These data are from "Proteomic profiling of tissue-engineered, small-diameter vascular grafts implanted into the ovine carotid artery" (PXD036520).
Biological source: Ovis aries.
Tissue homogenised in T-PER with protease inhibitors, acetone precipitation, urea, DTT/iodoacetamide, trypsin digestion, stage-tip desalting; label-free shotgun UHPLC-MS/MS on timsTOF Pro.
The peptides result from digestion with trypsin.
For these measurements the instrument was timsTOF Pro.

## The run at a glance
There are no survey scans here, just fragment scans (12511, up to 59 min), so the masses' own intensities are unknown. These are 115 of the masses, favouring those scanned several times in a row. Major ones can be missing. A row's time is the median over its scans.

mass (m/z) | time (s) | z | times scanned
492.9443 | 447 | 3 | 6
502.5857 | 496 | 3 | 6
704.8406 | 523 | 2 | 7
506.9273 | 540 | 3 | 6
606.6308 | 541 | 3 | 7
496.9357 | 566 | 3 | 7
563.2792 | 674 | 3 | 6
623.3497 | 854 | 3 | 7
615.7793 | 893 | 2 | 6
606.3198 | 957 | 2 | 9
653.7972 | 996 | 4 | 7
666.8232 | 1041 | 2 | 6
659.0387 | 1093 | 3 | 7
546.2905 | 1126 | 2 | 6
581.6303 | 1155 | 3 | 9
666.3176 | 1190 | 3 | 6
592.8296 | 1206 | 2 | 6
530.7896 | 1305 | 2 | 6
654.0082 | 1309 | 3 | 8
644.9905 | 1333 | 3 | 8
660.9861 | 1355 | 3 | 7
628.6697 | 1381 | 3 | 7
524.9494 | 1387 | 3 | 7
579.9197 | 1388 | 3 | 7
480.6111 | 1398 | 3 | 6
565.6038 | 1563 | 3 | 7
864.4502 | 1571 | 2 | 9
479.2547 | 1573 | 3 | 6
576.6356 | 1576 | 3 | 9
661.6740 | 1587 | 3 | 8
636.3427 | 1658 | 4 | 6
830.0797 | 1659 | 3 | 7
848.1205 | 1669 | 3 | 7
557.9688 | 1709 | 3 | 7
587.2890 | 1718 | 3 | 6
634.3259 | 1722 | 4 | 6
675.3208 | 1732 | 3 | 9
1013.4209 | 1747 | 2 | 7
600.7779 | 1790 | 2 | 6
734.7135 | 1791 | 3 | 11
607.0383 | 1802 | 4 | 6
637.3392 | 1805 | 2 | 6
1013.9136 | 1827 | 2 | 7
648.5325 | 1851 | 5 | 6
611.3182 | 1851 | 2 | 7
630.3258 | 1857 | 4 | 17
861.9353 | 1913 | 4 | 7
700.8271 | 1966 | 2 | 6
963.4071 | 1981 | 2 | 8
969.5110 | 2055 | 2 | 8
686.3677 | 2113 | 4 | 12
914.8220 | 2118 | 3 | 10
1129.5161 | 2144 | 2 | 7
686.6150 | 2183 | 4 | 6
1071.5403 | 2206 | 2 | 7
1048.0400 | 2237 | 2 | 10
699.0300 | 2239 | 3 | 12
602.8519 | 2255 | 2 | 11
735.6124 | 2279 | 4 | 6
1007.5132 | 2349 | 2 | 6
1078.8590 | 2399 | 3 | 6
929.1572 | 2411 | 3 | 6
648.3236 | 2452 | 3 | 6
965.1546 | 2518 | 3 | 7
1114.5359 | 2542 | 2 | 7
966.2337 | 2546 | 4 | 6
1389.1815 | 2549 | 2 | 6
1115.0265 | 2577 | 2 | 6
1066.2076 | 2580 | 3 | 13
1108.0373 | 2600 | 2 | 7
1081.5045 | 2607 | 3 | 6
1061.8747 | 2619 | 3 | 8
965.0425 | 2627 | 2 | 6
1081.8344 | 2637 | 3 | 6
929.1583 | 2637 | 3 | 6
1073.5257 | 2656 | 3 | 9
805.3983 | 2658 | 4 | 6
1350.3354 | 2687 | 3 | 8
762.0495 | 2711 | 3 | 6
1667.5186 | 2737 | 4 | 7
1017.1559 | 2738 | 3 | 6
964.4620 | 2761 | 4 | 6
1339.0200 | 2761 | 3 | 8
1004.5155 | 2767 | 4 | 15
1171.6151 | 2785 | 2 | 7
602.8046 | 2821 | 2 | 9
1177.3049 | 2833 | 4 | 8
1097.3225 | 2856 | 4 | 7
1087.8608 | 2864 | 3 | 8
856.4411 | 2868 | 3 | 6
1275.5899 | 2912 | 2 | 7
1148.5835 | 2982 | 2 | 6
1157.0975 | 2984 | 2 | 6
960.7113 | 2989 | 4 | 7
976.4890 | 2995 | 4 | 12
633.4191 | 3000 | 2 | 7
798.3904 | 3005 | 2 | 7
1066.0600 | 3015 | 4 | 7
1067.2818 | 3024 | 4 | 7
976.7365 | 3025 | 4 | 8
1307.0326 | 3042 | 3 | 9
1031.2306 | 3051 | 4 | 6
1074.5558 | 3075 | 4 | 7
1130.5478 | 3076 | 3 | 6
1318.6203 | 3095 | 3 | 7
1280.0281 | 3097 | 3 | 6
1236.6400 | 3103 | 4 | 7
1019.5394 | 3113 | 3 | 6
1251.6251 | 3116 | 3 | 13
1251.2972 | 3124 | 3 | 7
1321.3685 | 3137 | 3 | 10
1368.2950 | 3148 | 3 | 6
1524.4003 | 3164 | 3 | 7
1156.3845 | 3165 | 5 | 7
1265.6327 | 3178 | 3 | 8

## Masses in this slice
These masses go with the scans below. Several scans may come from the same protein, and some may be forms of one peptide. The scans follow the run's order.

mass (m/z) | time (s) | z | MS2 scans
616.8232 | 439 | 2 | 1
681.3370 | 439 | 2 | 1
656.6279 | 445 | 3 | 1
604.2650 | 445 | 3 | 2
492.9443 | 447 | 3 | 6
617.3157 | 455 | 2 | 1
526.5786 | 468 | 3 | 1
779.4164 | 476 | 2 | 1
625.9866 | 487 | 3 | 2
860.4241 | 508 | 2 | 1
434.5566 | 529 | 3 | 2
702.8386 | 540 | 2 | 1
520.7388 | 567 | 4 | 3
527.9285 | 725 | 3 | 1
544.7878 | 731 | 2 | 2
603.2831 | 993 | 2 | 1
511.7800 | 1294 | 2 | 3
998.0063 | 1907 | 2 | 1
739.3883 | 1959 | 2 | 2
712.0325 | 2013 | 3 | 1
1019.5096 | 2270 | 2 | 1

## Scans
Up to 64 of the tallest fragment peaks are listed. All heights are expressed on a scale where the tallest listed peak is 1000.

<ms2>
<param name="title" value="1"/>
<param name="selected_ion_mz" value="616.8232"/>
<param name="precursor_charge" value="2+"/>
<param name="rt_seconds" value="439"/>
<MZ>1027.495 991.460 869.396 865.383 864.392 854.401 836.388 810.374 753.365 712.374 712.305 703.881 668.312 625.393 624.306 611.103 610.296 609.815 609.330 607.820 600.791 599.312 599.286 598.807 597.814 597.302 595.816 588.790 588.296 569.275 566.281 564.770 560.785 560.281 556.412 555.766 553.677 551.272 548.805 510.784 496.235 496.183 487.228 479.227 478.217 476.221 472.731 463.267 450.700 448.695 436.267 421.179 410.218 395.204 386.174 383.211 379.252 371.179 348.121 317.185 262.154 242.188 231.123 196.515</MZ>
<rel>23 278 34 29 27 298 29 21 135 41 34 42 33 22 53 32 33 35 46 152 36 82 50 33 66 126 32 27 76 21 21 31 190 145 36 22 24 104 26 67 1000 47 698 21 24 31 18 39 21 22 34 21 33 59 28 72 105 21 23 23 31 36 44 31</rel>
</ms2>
Peptide matches:
1. LKHTENTFSR - 99%
From: Caldesmon 1 (CALD1, A0AC11AMB6)
Fragment matches: y8(2+) (496.235); y8-H2O(2+) (487.228); y7 (854.401); y8 (991.460); y9(2+) iso1 (560.785); p-H2O(2+) (607.820); y9(2+) (560.281); y6 (753.365); b3 (379.252); y9-H2O(2+) (551.272); y5 (624.306); b5 (609.330); b4-NH3 (463.267); b2 (242.188); y2 (262.154); y7-H2O (836.388)

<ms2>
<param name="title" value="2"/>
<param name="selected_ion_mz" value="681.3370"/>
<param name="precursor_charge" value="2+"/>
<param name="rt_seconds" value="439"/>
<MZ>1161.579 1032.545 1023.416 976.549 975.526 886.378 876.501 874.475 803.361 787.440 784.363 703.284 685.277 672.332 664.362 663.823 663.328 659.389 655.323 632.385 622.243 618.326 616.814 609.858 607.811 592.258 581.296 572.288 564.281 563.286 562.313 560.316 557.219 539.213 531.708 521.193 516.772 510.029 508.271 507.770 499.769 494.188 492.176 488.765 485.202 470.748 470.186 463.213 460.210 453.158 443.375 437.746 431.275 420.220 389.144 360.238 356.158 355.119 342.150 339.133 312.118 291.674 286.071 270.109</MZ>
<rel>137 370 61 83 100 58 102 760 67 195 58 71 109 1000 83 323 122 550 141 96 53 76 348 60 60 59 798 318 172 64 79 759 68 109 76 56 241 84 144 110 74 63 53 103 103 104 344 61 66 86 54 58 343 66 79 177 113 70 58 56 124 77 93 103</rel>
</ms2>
Peptide matches:
1. EAEGTSQVEAGKR - 99%
From: Caldesmon 1 (CALD1, A0AC11AMB6)
Fragment matches: p-H2O(2+) (672.332); y11(2+) (581.296); y8 (874.475); y5 (560.316); y6 (659.389); y10 (1032.545); y12(2+) (616.814); b5-H2O (470.186); y4 (431.275); y11-H2O(2+) (572.288); y10(2+) (516.772); y7 (787.440); y3 (360.238); y10-NH3(2+) (508.271); y11 (1161.579); b3-H2O (312.118); y10-H2O(2+) (507.770); b7-H2O (685.277); y9 (975.526); b7 (703.284); b6-H2O (557.219); y12-H2O(2+) (607.811); y8(2+) (437.746)

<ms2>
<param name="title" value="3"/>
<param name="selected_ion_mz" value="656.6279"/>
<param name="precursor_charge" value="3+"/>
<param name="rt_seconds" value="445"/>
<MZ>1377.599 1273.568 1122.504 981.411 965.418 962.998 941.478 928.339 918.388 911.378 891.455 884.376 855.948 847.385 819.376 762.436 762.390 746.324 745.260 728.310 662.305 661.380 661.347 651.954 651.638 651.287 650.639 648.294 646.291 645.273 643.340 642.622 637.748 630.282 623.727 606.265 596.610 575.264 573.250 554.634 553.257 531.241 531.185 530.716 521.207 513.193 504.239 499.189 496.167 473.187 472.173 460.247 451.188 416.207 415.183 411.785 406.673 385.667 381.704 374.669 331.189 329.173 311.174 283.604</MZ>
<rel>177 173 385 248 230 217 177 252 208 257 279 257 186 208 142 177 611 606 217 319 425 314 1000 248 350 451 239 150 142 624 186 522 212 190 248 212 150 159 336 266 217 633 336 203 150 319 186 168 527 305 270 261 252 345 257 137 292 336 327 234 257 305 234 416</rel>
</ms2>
Peptide matches:
1. RMQN(deam)NTTDDETAEKEGK - 65%
2. RMQNN(deam)TTDDETAEKEGK - 30%
The peaks do not settle the modification site.
From: Caldesmon 1 (CALD1, A0AC11AMB6)
Fragment matches (first sequence): y6 (661.347); b4 (531.241); b5 (645.273); y7 (762.390); b6 (746.324); y12(2+) (662.305); b3 (416.207); y7(2+) (381.704); b6-H2O (728.310); b8-NH3(2+) (473.187); y8 (891.455); b7-H2O(2+) (415.183); b16(2+) (911.378); b7 (847.385); y6-H2O (643.340); a7 (819.376)

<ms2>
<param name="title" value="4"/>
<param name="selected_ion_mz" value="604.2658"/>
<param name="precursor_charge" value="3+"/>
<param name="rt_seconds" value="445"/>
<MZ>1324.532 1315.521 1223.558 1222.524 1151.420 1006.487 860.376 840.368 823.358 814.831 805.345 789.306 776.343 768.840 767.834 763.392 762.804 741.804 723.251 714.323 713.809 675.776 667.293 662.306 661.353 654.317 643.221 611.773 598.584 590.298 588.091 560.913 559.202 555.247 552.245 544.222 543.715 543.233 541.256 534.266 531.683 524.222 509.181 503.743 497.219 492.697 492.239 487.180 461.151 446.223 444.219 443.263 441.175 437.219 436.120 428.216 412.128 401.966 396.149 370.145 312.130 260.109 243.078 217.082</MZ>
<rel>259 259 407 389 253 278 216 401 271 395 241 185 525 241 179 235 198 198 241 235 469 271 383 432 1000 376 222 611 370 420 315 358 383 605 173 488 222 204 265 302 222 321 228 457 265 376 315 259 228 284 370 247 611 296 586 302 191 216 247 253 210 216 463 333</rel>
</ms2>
Peptide matches:
1. MQNNTTDDETAEKEGK - 90%
From: Caldesmon 1 (CALD1, A0AC11AMB6)
Fragment matches: y6 (661.353); y11(2+) (611.773); y14(2+) (776.343); b2-NH3 (243.078); y9(2+) (503.743); y12(2+) (662.306); y15(2+) (840.368); y11 (1222.524); p-NH3(3+) (598.584); y8-H2O(2+) (437.219); y8(2+) (446.223); y9 (1006.487); y4-H2O (443.263); int TDDE (461.151); b2 (260.109); y14-NH3(2+) (767.834); y10-H2O(2+) (552.245)

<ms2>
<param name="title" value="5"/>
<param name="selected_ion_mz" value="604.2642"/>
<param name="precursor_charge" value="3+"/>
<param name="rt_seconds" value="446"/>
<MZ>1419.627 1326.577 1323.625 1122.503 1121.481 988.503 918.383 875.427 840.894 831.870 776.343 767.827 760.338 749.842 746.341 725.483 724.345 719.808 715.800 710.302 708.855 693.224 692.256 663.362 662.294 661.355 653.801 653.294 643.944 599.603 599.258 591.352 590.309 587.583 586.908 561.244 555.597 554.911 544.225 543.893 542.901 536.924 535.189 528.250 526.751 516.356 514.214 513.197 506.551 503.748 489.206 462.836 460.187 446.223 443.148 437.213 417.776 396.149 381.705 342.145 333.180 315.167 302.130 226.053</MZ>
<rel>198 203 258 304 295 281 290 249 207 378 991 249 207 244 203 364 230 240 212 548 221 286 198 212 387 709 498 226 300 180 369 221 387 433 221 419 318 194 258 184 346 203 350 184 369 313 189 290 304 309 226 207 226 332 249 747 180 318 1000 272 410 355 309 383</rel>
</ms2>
Same precursor as scan 4 and at about the same time. Recurring here: scan 4's y6, y8(2+), y12(2+) and y14(2+).
Peptide matches:
1. MQNNTTDDETAEKEGK - 99%
From: Caldesmon 1 (CALD1, A0AC11AMB6)
Fragment matches: y7(2+) (381.705); y14(2+) (776.343); y8-H2O(2+) (437.213); y6 (661.355); y13-H2O(2+) (710.302); y10(2+) (561.244); y3 (333.180); y5 (590.309); y12(2+) (662.294); y15-NH3(2+) (831.870); y3-H2O (315.167); y8(2+) (446.223); y10 (1121.481); y14-NH3(2+) (767.827); y12-H2O(2+) (653.294); y13-H2O (1419.627)

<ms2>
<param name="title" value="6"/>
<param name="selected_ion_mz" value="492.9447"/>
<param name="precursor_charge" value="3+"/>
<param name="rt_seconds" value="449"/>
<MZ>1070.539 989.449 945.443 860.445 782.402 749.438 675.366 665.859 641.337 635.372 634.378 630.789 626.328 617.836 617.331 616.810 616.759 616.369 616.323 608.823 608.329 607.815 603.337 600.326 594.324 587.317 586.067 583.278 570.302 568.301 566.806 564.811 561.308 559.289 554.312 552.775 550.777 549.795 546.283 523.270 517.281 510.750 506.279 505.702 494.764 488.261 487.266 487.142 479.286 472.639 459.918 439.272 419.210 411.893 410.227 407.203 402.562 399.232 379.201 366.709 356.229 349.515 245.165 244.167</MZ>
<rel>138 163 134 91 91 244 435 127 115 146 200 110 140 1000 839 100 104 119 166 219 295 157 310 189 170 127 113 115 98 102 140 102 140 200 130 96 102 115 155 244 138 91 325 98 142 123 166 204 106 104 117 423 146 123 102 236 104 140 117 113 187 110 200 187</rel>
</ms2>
Peptide matches:
1. KVQEDKPHTAVPK - 90%
From: Caldesmon 1 (CALD1, A0AC11AMB6)
Fragment matches: b11(2+) iso1 (617.836); b11(2+) (617.331); y8(2+) (439.272); int PHTAV (506.279); b11-H2O(2+) (608.329); b9-H2O(2+) (523.270); y7 (749.438); b11-NH3(2+) (608.823); b10-NH3(2+) (559.289); y6-H2O (634.378); y2 (244.167); b3 (356.229); p-NH3(3+) (487.266); y11-H2O(2+) (616.323); y10(2+) (561.308); b12(2+) (665.859); y9-NH3(2+) (488.261); b5-NH3 (583.278); y7-NH3(2+) (366.709); y11-NH3(2+) (616.810)

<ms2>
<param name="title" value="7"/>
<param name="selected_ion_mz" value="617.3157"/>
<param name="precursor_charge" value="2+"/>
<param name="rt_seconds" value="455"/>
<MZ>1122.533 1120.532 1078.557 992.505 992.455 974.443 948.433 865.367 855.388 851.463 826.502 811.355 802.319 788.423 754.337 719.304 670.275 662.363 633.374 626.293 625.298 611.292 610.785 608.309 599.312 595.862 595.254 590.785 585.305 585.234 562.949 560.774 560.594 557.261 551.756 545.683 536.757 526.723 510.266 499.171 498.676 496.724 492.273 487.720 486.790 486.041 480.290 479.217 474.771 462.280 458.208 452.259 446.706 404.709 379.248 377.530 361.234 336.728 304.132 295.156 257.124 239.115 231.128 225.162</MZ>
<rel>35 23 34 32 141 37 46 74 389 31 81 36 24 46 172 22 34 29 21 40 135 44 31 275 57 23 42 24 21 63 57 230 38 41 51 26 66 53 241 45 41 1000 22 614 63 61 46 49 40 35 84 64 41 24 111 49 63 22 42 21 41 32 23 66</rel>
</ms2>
Against scan 1, the neutral mass is about 0.98 Da heavier. The peaks in common include scan 1's b3. Moved by the same mass, divided by the ion's charge: that scan's y5 to 625.298, y6 to 754.337, y7 to 855.388, y8 to 992.455, y8(2+) to 496.724.
Peptide matches:
1. LKHTEN(deam)TFSR - 99%
From: Caldesmon 1 (CALD1, A0AC11AMB6)
Fragment matches: y8(2+) (496.724); y8-H2O(2+) (487.720); y7 (855.388); p-H2O(2+) (608.309); y4 (510.266); y9(2+) (560.774); y6 (754.337); y8 (992.455); y5 (625.298); b3 (379.248); b2-NH3 (225.162); b3-H2O (361.234); y9-H2O(2+) (551.756); b4 (480.290); y8-H2O (974.443); b4-H2O (462.280); int HT (239.115); y9 (1120.532)

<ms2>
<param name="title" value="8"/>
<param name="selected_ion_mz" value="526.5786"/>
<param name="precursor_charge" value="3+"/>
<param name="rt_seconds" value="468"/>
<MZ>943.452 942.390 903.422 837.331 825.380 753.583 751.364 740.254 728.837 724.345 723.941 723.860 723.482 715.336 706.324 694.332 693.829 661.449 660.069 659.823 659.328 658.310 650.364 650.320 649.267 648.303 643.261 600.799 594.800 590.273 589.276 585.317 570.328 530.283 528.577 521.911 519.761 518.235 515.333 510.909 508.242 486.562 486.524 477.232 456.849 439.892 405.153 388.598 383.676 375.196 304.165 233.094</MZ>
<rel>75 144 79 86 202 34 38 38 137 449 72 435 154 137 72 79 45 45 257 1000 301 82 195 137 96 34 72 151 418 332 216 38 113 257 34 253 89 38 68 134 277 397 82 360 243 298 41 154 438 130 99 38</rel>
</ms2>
Peptide matches:
1. MEEEAKERAEAER - 90%
From: Caldesmon 1 (CALD1, A0AC11AMB6)
Fragment matches: y10(2+) (594.800); y11(2+) (659.328); y9(2+) (530.283); y11-H2O(2+) (650.320); y12-NH3(2+) (715.336); y3 (375.196); y2 (304.165); a2 (233.094)

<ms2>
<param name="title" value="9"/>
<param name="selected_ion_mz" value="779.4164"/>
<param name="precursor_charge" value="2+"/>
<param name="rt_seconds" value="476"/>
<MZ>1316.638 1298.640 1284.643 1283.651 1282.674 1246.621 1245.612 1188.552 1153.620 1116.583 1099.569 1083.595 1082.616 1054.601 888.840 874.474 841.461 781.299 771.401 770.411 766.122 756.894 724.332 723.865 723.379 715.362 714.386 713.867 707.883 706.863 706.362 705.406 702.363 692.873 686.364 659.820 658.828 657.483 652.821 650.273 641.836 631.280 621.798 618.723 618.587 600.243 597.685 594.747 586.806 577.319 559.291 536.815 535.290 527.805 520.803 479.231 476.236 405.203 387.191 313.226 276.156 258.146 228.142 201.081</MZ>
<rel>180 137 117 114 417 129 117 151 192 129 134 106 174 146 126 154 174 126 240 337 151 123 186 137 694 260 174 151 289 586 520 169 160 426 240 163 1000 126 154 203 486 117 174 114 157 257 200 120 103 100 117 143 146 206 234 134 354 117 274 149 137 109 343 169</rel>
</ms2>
Peptide matches:
1. IKAEQDRQIAEEK - 98%
From: Caldesmon 1 (CALD1, A0AC11AMB6)
Fragment matches: y11(2+) (658.828); b12(2+) iso1 (706.863); b12(2+) (706.362); b11(2+) (641.836); b11 (1282.674); y4 (476.236); p-H2O(2+) (770.411); y3-H2O (387.191); b10 (1153.620); y11 (1316.638); b7 (841.461); b9 (1082.616); y12-H2O(2+) (713.867); b3 (313.226); a9 (1054.601); y2 (276.156); y11-H2O (1298.640); y9 (1116.583); y10 iso1 (1246.621); y3 (405.203); y10 (1245.612); y2-H2O (258.146); b10(2+) (577.319)

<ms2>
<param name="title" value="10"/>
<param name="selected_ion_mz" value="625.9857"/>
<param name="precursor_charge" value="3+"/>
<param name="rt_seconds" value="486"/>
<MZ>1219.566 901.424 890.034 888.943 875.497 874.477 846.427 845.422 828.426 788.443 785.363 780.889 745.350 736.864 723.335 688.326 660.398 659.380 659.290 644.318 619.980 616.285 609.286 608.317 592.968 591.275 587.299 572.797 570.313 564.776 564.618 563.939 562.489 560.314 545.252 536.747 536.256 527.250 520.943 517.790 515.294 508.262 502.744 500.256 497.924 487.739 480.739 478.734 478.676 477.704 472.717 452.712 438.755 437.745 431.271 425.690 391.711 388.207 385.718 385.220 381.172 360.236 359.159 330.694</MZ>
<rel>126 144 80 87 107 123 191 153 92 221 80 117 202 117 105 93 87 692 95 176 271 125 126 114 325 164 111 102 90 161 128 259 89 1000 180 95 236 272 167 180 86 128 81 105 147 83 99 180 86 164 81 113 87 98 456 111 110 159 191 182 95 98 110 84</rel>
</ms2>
Compared with scan 2, this peptide measures about 514.28 Da heavier. Recurring here: scan 2's y3, y4, y5, y6, y8 and y8(2+).
Peptide matches:
1. VSEAKEAEGTSQVEAGKR - 99%
From: Caldesmon 1 (CALD1, A0AC11AMB6)
Fragment matches: y5 (560.314); y6 (659.380); y4 (431.271); p-H2O(3+) (619.980); b11-H2O(2+) (536.256); y7-NH3(2+) (385.718); y7-H2O(2+) (385.220); b11(2+) (545.252); b6 (644.318); y16(2+) (845.422); b9 (901.424); y10-NH3(2+) (508.262); b12(2+) (609.286); y8 (874.477); y14-NH3(2+) (736.864); y15(2+) (780.889); b14(2+) (723.335); y3 (360.236); y8(2+) (437.745); b11-NH3(2+) (536.747); y17(2+) (888.943)

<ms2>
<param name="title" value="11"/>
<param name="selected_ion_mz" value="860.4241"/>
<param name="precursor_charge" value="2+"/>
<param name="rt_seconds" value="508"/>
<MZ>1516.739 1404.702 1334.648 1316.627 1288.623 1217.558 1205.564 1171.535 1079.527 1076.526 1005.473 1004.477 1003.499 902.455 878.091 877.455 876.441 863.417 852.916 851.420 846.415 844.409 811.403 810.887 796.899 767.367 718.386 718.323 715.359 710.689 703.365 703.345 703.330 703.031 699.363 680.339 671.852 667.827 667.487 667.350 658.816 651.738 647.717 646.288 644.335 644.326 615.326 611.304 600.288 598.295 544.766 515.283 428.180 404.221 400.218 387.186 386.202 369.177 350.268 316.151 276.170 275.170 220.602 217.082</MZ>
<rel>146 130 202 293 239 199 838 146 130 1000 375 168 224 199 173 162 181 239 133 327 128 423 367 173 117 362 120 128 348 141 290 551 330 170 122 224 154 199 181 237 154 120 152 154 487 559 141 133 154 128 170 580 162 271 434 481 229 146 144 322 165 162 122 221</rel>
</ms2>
Compared with scan 10, the neutral mass is about 156.10 Da lighter. The peaks in common include scan 10's b6. Shifted by that mass, divided by the ion's charge: that scan's y4 to 275.170 (y3 here), y5 to 404.221 (y4 here), y8 to 718.386 (y7 here), y16(2+) to 767.367 (y15(2+) here), y17(2+) to 810.887 (y16(2+) here).
Peptide matches:
1. VSEAKEAEGTSQVEAGK - 99%
From: Caldesmon 1 (CALD1, A0AC11AMB6)
Fragment matches: y11 (1076.526); y12 (1205.564); b5 (515.283); b6 (644.326); b4 (387.186); int AKEA (400.218); b8 (844.409); y10 (1005.473); y15(2+) (767.367); b7 (715.359); p-H2O(2+) (851.420); b3 (316.151); b13 (1316.627); y4 (404.221); y4-H2O (386.202); int SE (217.082); b12 (1217.558); y9 (876.441); y16(2+) (810.887); y3 (275.170); b12-H2O(2+) (600.288); b13(2+) (658.816); b4-H2O (369.177); b15 (1516.739); y14 (1404.702); y7 (718.386)

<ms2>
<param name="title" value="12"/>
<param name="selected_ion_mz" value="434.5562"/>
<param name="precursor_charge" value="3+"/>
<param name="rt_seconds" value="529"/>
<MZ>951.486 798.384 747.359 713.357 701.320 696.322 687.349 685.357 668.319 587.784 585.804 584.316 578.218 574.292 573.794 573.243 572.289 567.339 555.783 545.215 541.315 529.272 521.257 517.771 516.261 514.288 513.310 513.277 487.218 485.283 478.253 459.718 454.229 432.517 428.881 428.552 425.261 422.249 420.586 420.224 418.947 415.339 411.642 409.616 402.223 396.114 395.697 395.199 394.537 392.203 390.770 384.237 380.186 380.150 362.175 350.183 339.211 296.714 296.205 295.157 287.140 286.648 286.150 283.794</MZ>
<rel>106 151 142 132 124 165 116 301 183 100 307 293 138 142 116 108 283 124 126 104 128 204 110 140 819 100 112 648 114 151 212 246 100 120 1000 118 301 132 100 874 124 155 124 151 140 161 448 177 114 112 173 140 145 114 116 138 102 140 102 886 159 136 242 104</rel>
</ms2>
Peptide matches:
1. (carb)-ARLEAEERER - 80%
2. another sequence or form - 20%
From: Caldesmon 1 (CALD1, A0AC11AMB6), if the peptide is right
Fragment matches: p-NH3(3+) (428.881); y4(2+) (295.157); y8(2+) (516.261); b4 (513.277); y9-NH3(2+) (585.804); b5 (584.316); y7(2+) (459.718); y2-H2O (286.150); y6(2+) (395.199); y2-NH3 (287.140); a4 (485.283); b3 (384.237); y4-NH3(2+) (286.648); b6 (713.357); y5-NH3 (701.320); p-H2O(3+) (428.552)

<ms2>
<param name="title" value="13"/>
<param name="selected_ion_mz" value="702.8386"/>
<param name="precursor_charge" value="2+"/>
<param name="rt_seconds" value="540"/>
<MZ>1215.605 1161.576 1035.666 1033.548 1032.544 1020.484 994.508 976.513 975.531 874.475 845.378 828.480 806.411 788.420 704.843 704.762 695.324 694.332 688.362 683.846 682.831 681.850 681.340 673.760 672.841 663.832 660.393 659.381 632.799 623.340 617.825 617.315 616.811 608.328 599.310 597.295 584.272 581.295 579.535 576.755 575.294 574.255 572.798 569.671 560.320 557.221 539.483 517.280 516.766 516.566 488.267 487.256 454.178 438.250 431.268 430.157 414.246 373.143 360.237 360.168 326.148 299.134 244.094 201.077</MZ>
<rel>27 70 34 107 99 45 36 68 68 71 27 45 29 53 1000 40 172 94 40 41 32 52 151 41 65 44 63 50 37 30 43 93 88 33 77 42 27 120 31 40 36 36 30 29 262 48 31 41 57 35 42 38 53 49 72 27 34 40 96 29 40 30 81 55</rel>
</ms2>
Against scan 2, this peptide measures about 43.00 Da heavier. Recurring here: scan 2's y6, y8, y9, y10, y10(2+), y11, y11(2+) and y12(2+).
Peptide matches:
1. (carb)-EAEGTSQVEAGKR - 90%
From: Caldesmon 1 (CALD1, A0AC11AMB6)
Fragment matches: y5 (560.320); y11(2+) (581.295); y10 iso1 (1033.548); y10 (1032.544); y3 (360.237); p-NH3(2+) (694.332); y12(2+) iso1 (617.315); y12(2+) (616.811); b2 (244.094); y4 (431.268); y8 (874.475); y11 (1161.576); y9 (975.531); y10(2+) (516.766); y6 (659.381); y9(2+) (488.267); y4-NH3 (414.246); b8 (845.378); y12-NH3 (1215.605); b4 (430.157)

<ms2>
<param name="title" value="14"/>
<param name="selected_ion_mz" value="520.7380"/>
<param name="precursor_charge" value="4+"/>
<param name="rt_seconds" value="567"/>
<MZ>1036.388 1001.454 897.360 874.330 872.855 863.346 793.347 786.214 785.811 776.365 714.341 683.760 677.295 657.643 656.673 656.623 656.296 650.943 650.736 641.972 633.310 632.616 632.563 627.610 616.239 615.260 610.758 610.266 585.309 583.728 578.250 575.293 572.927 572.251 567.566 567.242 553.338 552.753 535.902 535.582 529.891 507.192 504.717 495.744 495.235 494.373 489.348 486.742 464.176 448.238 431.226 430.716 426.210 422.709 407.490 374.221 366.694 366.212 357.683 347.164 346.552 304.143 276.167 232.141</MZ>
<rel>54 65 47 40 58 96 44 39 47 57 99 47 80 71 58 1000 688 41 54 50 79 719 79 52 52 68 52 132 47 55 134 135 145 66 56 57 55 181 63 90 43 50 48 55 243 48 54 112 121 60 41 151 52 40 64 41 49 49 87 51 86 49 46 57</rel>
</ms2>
Peptide matches:
1. IAYQRNDDDEEEAARER - 90%
From: Caldesmon 1 (CALD1, A0AC11AMB6)
Fragment matches: y15(3+) (632.616); y16(3+) (656.296); y8(2+) (495.235); y9(2+) (552.753); y7(2+) (430.716); y14(3+) (578.250); y10(2+) (610.266); y6-NH3 (714.341); y6-NH3(2+) (357.683); b10(2+) (610.758); y5-NH3 (585.309); b7-NH3(2+) (422.709)

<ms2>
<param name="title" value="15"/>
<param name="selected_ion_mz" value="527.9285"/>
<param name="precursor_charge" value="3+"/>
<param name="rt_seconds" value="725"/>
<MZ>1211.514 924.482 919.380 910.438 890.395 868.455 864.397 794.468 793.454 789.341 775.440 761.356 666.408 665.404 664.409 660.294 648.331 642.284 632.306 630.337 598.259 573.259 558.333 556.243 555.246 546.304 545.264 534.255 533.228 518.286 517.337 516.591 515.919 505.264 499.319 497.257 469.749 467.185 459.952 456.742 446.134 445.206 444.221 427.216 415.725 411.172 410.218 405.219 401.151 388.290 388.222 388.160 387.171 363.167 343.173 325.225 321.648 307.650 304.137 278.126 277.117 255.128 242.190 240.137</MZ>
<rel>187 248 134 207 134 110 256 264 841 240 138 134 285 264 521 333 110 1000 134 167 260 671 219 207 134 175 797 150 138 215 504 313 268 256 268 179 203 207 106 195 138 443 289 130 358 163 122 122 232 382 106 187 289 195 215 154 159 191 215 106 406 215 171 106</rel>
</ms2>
Peptide matches:
1. RGETESEEFEKLK - 99%
From: Caldesmon 1 (CALD1, A0AC11AMB6)
Fragment matches: b6-H2O (642.284); y6 (793.454); b5 (573.259); y5 (664.409); y4 (517.337); int EF (277.117); y3 (388.290); b6 (660.294); b4 (444.221); y4-H2O (499.319); y8(2+) (505.264); b7 (789.341); b3 (343.173); b5-NH3 (556.243); b6-H2O(2+) (321.648); int EFEK (534.255); b9(2+) (533.228); y6-H2O (775.440); b5-H2O (555.246); b5-H2O(2+) (278.126); y6-H2O(2+) (388.222)

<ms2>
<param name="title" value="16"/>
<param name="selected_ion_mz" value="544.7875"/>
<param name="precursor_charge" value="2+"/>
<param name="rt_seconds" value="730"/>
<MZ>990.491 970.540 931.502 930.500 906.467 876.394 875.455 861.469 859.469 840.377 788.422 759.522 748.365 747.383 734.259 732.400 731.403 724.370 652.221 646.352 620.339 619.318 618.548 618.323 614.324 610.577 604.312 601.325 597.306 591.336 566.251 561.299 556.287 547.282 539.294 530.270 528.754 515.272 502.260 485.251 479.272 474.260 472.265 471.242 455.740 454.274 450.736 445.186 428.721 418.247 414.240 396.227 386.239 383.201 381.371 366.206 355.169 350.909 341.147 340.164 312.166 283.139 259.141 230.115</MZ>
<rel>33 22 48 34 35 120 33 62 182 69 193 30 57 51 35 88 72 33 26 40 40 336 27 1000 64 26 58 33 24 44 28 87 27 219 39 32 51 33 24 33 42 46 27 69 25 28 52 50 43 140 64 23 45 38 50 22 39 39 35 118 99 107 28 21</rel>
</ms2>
Peptide matches:
1. TGAAGIAEATAR - 99%
From: E3 ubiquitin-protein ligase CBL (JEQ12_005408, A0A836A430)
Fragment matches: y6 (618.323); y5 (547.282); y8 (788.422); y9 (859.469); y4 (418.247); b5-H2O (340.164); b4-H2O (283.139); y7 (731.403); y10 (930.500); y11-H2O(2+) (485.251); b9-H2O (724.370); y7(2+) (366.206); b3 (230.115)

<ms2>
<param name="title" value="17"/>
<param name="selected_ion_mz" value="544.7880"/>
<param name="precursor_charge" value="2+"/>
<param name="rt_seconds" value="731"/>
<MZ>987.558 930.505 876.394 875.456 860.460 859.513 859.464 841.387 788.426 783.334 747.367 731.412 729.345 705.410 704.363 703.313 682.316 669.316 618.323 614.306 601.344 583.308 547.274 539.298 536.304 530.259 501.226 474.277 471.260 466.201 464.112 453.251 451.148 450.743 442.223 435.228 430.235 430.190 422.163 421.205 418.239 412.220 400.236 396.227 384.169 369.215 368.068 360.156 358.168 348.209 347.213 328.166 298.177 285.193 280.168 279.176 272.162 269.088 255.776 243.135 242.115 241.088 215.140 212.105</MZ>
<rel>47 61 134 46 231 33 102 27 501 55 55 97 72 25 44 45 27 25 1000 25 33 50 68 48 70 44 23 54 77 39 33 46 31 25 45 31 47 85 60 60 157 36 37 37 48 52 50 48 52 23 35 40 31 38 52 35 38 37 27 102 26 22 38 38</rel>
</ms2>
The same precursor as scan 16 and at about the same time. Shared peaks include scan 16's y4, y5, y6, y7, y8, y9 and y10.
Peptide matches:
1. TGAAGIAEATAR - 99%
From: E3 ubiquitin-protein ligase CBL (JEQ12_005408, A0A836A430)
Fragment matches: y6 (618.323); y8 (788.426); y4 (418.239); y9 (859.464); y7 (731.412); b6 (471.260); y5 (547.274); y10 (930.505); b5 (358.168); y9(2+) (430.235); b6-H2O (453.251); y5-NH3 (530.259); b3-H2O (212.105); y4-H2O (400.236)

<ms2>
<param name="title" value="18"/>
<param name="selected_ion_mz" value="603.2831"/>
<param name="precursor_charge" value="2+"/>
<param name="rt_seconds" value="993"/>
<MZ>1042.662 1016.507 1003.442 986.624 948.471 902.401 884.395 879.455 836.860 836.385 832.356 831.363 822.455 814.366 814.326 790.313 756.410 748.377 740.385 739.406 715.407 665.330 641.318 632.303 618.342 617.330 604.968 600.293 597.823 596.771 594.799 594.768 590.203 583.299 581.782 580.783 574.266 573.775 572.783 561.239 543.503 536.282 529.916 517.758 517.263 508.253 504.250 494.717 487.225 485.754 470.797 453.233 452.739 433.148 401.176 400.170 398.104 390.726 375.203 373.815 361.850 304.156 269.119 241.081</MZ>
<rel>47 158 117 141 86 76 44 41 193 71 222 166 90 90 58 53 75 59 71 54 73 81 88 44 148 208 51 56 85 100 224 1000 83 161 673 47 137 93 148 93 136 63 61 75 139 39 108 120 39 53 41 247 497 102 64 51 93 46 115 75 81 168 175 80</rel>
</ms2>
Peptide matches:
1. (carb)-EEMRLEAER - 75%
2. another sequence or form - 25%
From: a variant or close relative of Caldesmon 1 (CALD1, A0AC11AMB6), if the peptide is right
Fragment matches: p-NH3(2+) (594.768); y7(2+) (452.739); y5 (617.330); y2 (304.156); b6 (831.363); y8-NH3 (1016.507); y8(2+) (517.263); y3 (375.203); y4 (504.250); b3 (433.148); b7 (902.401); y6-NH3 (756.410); b6-NH3 (814.326); y5-NH3 (600.293); b7-H2O (884.395); y4-NH3 (487.225); y8-H2O(2+) (508.253)

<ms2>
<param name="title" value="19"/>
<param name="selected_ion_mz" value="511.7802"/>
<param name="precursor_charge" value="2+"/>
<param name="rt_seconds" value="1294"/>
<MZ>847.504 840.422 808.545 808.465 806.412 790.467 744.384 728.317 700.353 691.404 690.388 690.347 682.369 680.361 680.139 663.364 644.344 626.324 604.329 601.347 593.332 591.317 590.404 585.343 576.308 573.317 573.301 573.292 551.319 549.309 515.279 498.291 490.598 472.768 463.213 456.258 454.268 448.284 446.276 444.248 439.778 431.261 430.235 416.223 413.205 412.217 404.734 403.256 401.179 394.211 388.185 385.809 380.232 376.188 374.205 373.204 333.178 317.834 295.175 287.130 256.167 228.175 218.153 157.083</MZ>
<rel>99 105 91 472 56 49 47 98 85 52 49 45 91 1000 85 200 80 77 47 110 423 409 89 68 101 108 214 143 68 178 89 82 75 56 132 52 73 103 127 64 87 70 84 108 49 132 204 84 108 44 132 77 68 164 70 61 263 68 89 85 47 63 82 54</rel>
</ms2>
Peptide matches:
1. DVKSFLDAK - 99%
From: Caldesmon 1 (CALD1, A0AC11AMB6)
Fragment matches: y6 (680.361); y7 (808.465); y5 (593.332); y3 (333.178); y7(2+) (404.734); int FLD (376.188); b4-H2O (412.217); y5-NH3 (576.308); b4 (430.235); y2 (218.153); y8(2+) (454.268); b4-NH3 (413.205); b6 (690.388); b7-H2O(2+) (394.211)

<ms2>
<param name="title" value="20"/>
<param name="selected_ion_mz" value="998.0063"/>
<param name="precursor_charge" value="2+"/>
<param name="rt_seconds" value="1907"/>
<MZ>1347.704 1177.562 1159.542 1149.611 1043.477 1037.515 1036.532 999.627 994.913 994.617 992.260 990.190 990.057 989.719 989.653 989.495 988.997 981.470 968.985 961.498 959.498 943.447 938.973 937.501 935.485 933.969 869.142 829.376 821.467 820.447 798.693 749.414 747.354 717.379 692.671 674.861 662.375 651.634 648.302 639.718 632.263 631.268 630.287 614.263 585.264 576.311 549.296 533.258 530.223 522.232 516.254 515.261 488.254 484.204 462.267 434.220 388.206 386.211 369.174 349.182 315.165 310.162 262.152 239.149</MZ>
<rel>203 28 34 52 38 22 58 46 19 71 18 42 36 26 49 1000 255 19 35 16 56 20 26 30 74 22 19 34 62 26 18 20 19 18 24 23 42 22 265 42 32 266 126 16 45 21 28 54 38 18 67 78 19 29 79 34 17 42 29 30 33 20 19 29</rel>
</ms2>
Peptide matches:
1. QKEFDPTITDASLSLSSR - 99%
From: Caldesmon 1 (CALD1, A0AC11AMB6)
Fragment matches: p-NH3(2+) (989.495); b5-NH3 (631.268); b5 (648.302); p-H2O(2+) (988.997); y13 (1347.704); b5-H2O (630.287); y4 (462.267); b4-H2O (515.261); y9 (935.485); b4-NH3 (516.254); y10 (1036.532); b8 (959.498); y11 (1149.611); b3 (386.211); y6 (662.375); b7-NH3 (829.376); y3 (349.182); b2-H2O (239.149); b3-NH3 (369.174); y5 (549.296); y8 (820.447); y17(2+) (933.969); y7 (749.414); y2 (262.152)

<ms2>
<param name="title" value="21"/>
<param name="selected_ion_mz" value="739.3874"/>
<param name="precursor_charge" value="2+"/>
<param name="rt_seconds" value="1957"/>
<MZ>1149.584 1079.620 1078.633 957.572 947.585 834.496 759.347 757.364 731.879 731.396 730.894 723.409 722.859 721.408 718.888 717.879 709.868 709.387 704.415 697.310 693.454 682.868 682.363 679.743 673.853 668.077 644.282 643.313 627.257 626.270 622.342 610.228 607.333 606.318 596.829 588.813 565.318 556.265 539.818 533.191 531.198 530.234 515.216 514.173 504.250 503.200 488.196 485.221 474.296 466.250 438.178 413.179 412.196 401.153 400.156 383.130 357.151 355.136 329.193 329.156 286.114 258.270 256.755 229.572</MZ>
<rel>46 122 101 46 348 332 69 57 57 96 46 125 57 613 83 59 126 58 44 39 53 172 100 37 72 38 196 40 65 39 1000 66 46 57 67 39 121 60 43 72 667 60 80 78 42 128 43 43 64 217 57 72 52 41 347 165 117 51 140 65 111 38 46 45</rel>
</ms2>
Peptide matches: no confident match

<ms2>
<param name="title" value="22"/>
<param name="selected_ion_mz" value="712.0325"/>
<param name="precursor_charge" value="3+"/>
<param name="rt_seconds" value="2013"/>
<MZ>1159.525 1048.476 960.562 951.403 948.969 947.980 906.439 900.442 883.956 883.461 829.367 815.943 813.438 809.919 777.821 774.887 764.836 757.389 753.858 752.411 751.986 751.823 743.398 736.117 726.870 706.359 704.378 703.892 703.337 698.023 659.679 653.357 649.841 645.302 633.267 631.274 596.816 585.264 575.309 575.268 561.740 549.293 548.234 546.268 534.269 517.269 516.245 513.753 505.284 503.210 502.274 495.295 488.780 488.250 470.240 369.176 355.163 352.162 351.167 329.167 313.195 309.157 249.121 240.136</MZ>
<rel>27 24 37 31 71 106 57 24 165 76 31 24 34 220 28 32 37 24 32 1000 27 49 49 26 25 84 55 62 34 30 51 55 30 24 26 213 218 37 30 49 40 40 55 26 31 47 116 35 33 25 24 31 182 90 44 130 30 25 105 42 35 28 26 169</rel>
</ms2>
Peptide matches:
1. (pyro)-QKEFDPTITDASLSLSSRR - 99%
From: Caldesmon 1 (CALD1, A0AC11AMB6)
Fragment matches: y14(2+) (752.411); y15(2+) (809.919); y11(2+) (596.816); b5 (631.274); y9(2+) (488.780); b2 (240.136); b3 (369.176); b4 (516.245); y17(2+) (947.980); b3-H2O (351.167); y4-NH3 (488.250); p-NH3(3+) (706.359); y16(2+) (883.461); y13(2+) (703.892); y12(2+) (653.357); y14-H2O(2+) (743.398); y4 (505.284); b7 (829.367)

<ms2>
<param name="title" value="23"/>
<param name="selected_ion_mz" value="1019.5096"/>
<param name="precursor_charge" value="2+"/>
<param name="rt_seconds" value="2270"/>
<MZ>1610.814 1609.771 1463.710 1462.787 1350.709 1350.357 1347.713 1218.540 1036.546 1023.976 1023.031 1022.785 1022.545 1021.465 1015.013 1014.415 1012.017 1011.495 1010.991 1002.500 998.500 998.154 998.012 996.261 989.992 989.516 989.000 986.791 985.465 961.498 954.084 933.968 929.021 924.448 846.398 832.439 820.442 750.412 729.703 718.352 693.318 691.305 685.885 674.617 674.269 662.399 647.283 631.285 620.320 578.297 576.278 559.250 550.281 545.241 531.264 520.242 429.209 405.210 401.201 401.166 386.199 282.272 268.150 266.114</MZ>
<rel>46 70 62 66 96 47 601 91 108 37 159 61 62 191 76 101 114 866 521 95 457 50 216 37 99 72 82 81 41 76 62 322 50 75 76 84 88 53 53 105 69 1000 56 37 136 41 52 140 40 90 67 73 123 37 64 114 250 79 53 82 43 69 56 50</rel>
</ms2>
Peptide matches:
1. (carb)-QKEFDPTITDASLSLSSR - 35%
2. another sequence or form - 65%
From: Caldesmon 1 (CALD1, A0AC11AMB6), if the peptide is right
Fragment matches: b5 (691.305); p-NH3(2+) iso1 (1011.495); y13 (1347.713); p-NH3(2+) (1010.991); y17(2+) (933.968); b3 (429.209); b5-NH3 (674.269); int KEFD (520.242); y10 (1036.546); b8 (1002.500); b10 (1218.540); y8 (820.442); b4-NH3 (559.250); b4 (576.278); int ITDA (401.201); b8-NH3 (985.465)

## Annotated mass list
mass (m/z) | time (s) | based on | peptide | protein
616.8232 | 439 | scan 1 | LKHTENTFSR | CALD1
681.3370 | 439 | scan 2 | EAEGTSQVEAGKR | CALD1
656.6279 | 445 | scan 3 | RMQN(deam)NTTDDETAEKEGK (site uncertain) | CALD1
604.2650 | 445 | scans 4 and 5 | MQNNTTDDETAEKEGK | CALD1
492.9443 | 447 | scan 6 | KVQEDKPHTAVPK | CALD1
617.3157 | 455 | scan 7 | LKHTEN(deam)TFSR | CALD1
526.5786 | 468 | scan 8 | MEEEAKERAEAER | CALD1
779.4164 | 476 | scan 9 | IKAEQDRQIAEEK | CALD1
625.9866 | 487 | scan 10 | VSEAKEAEGTSQVEAGKR | CALD1
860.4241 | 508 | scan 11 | VSEAKEAEGTSQVEAGK | CALD1
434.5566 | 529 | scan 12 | (carb)-ARLEAEERER (uncertain) | CALD1, if the peptide is right
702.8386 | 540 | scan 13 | (carb)-EAEGTSQVEAGKR | CALD1
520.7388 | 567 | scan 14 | IAYQRNDDDEEEAARER | CALD1
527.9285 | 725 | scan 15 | RGETESEEFEKLK | CALD1
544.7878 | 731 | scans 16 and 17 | TGAAGIAEATAR | E3 ubiquitin-protein ligase CBL (A0A836A430)
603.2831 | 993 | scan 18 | (carb)-EEMRLEAER (uncertain) | a variant or close relative of CALD1, if the peptide is right
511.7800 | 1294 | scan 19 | DVKSFLDAK | CALD1
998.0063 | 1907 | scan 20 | QKEFDPTITDASLSLSSR | CALD1
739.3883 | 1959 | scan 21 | no label | -
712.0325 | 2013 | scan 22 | (pyro)-QKEFDPTITDASLSLSSRR | CALD1
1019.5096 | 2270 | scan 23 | (carb)-QKEFDPTITDASLSLSSR (only a guess) | CALD1, if the peptide is right

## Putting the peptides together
- Scans 1, 2, 3, 4, 5, 6, 7, 8, 9, 10, 11, 13, 14, 15, 19, 20 and 22: 14 peptides of Caldesmon 1 (CALD1, A0AC11AMB6). These scans cover residues 19-35, 112-146, 250-262, 273-285, 415-427, 469-477, 495-504, 509-526 and 534-546 of its 783 residues. Scans 12, 18 and 23 may belong here too.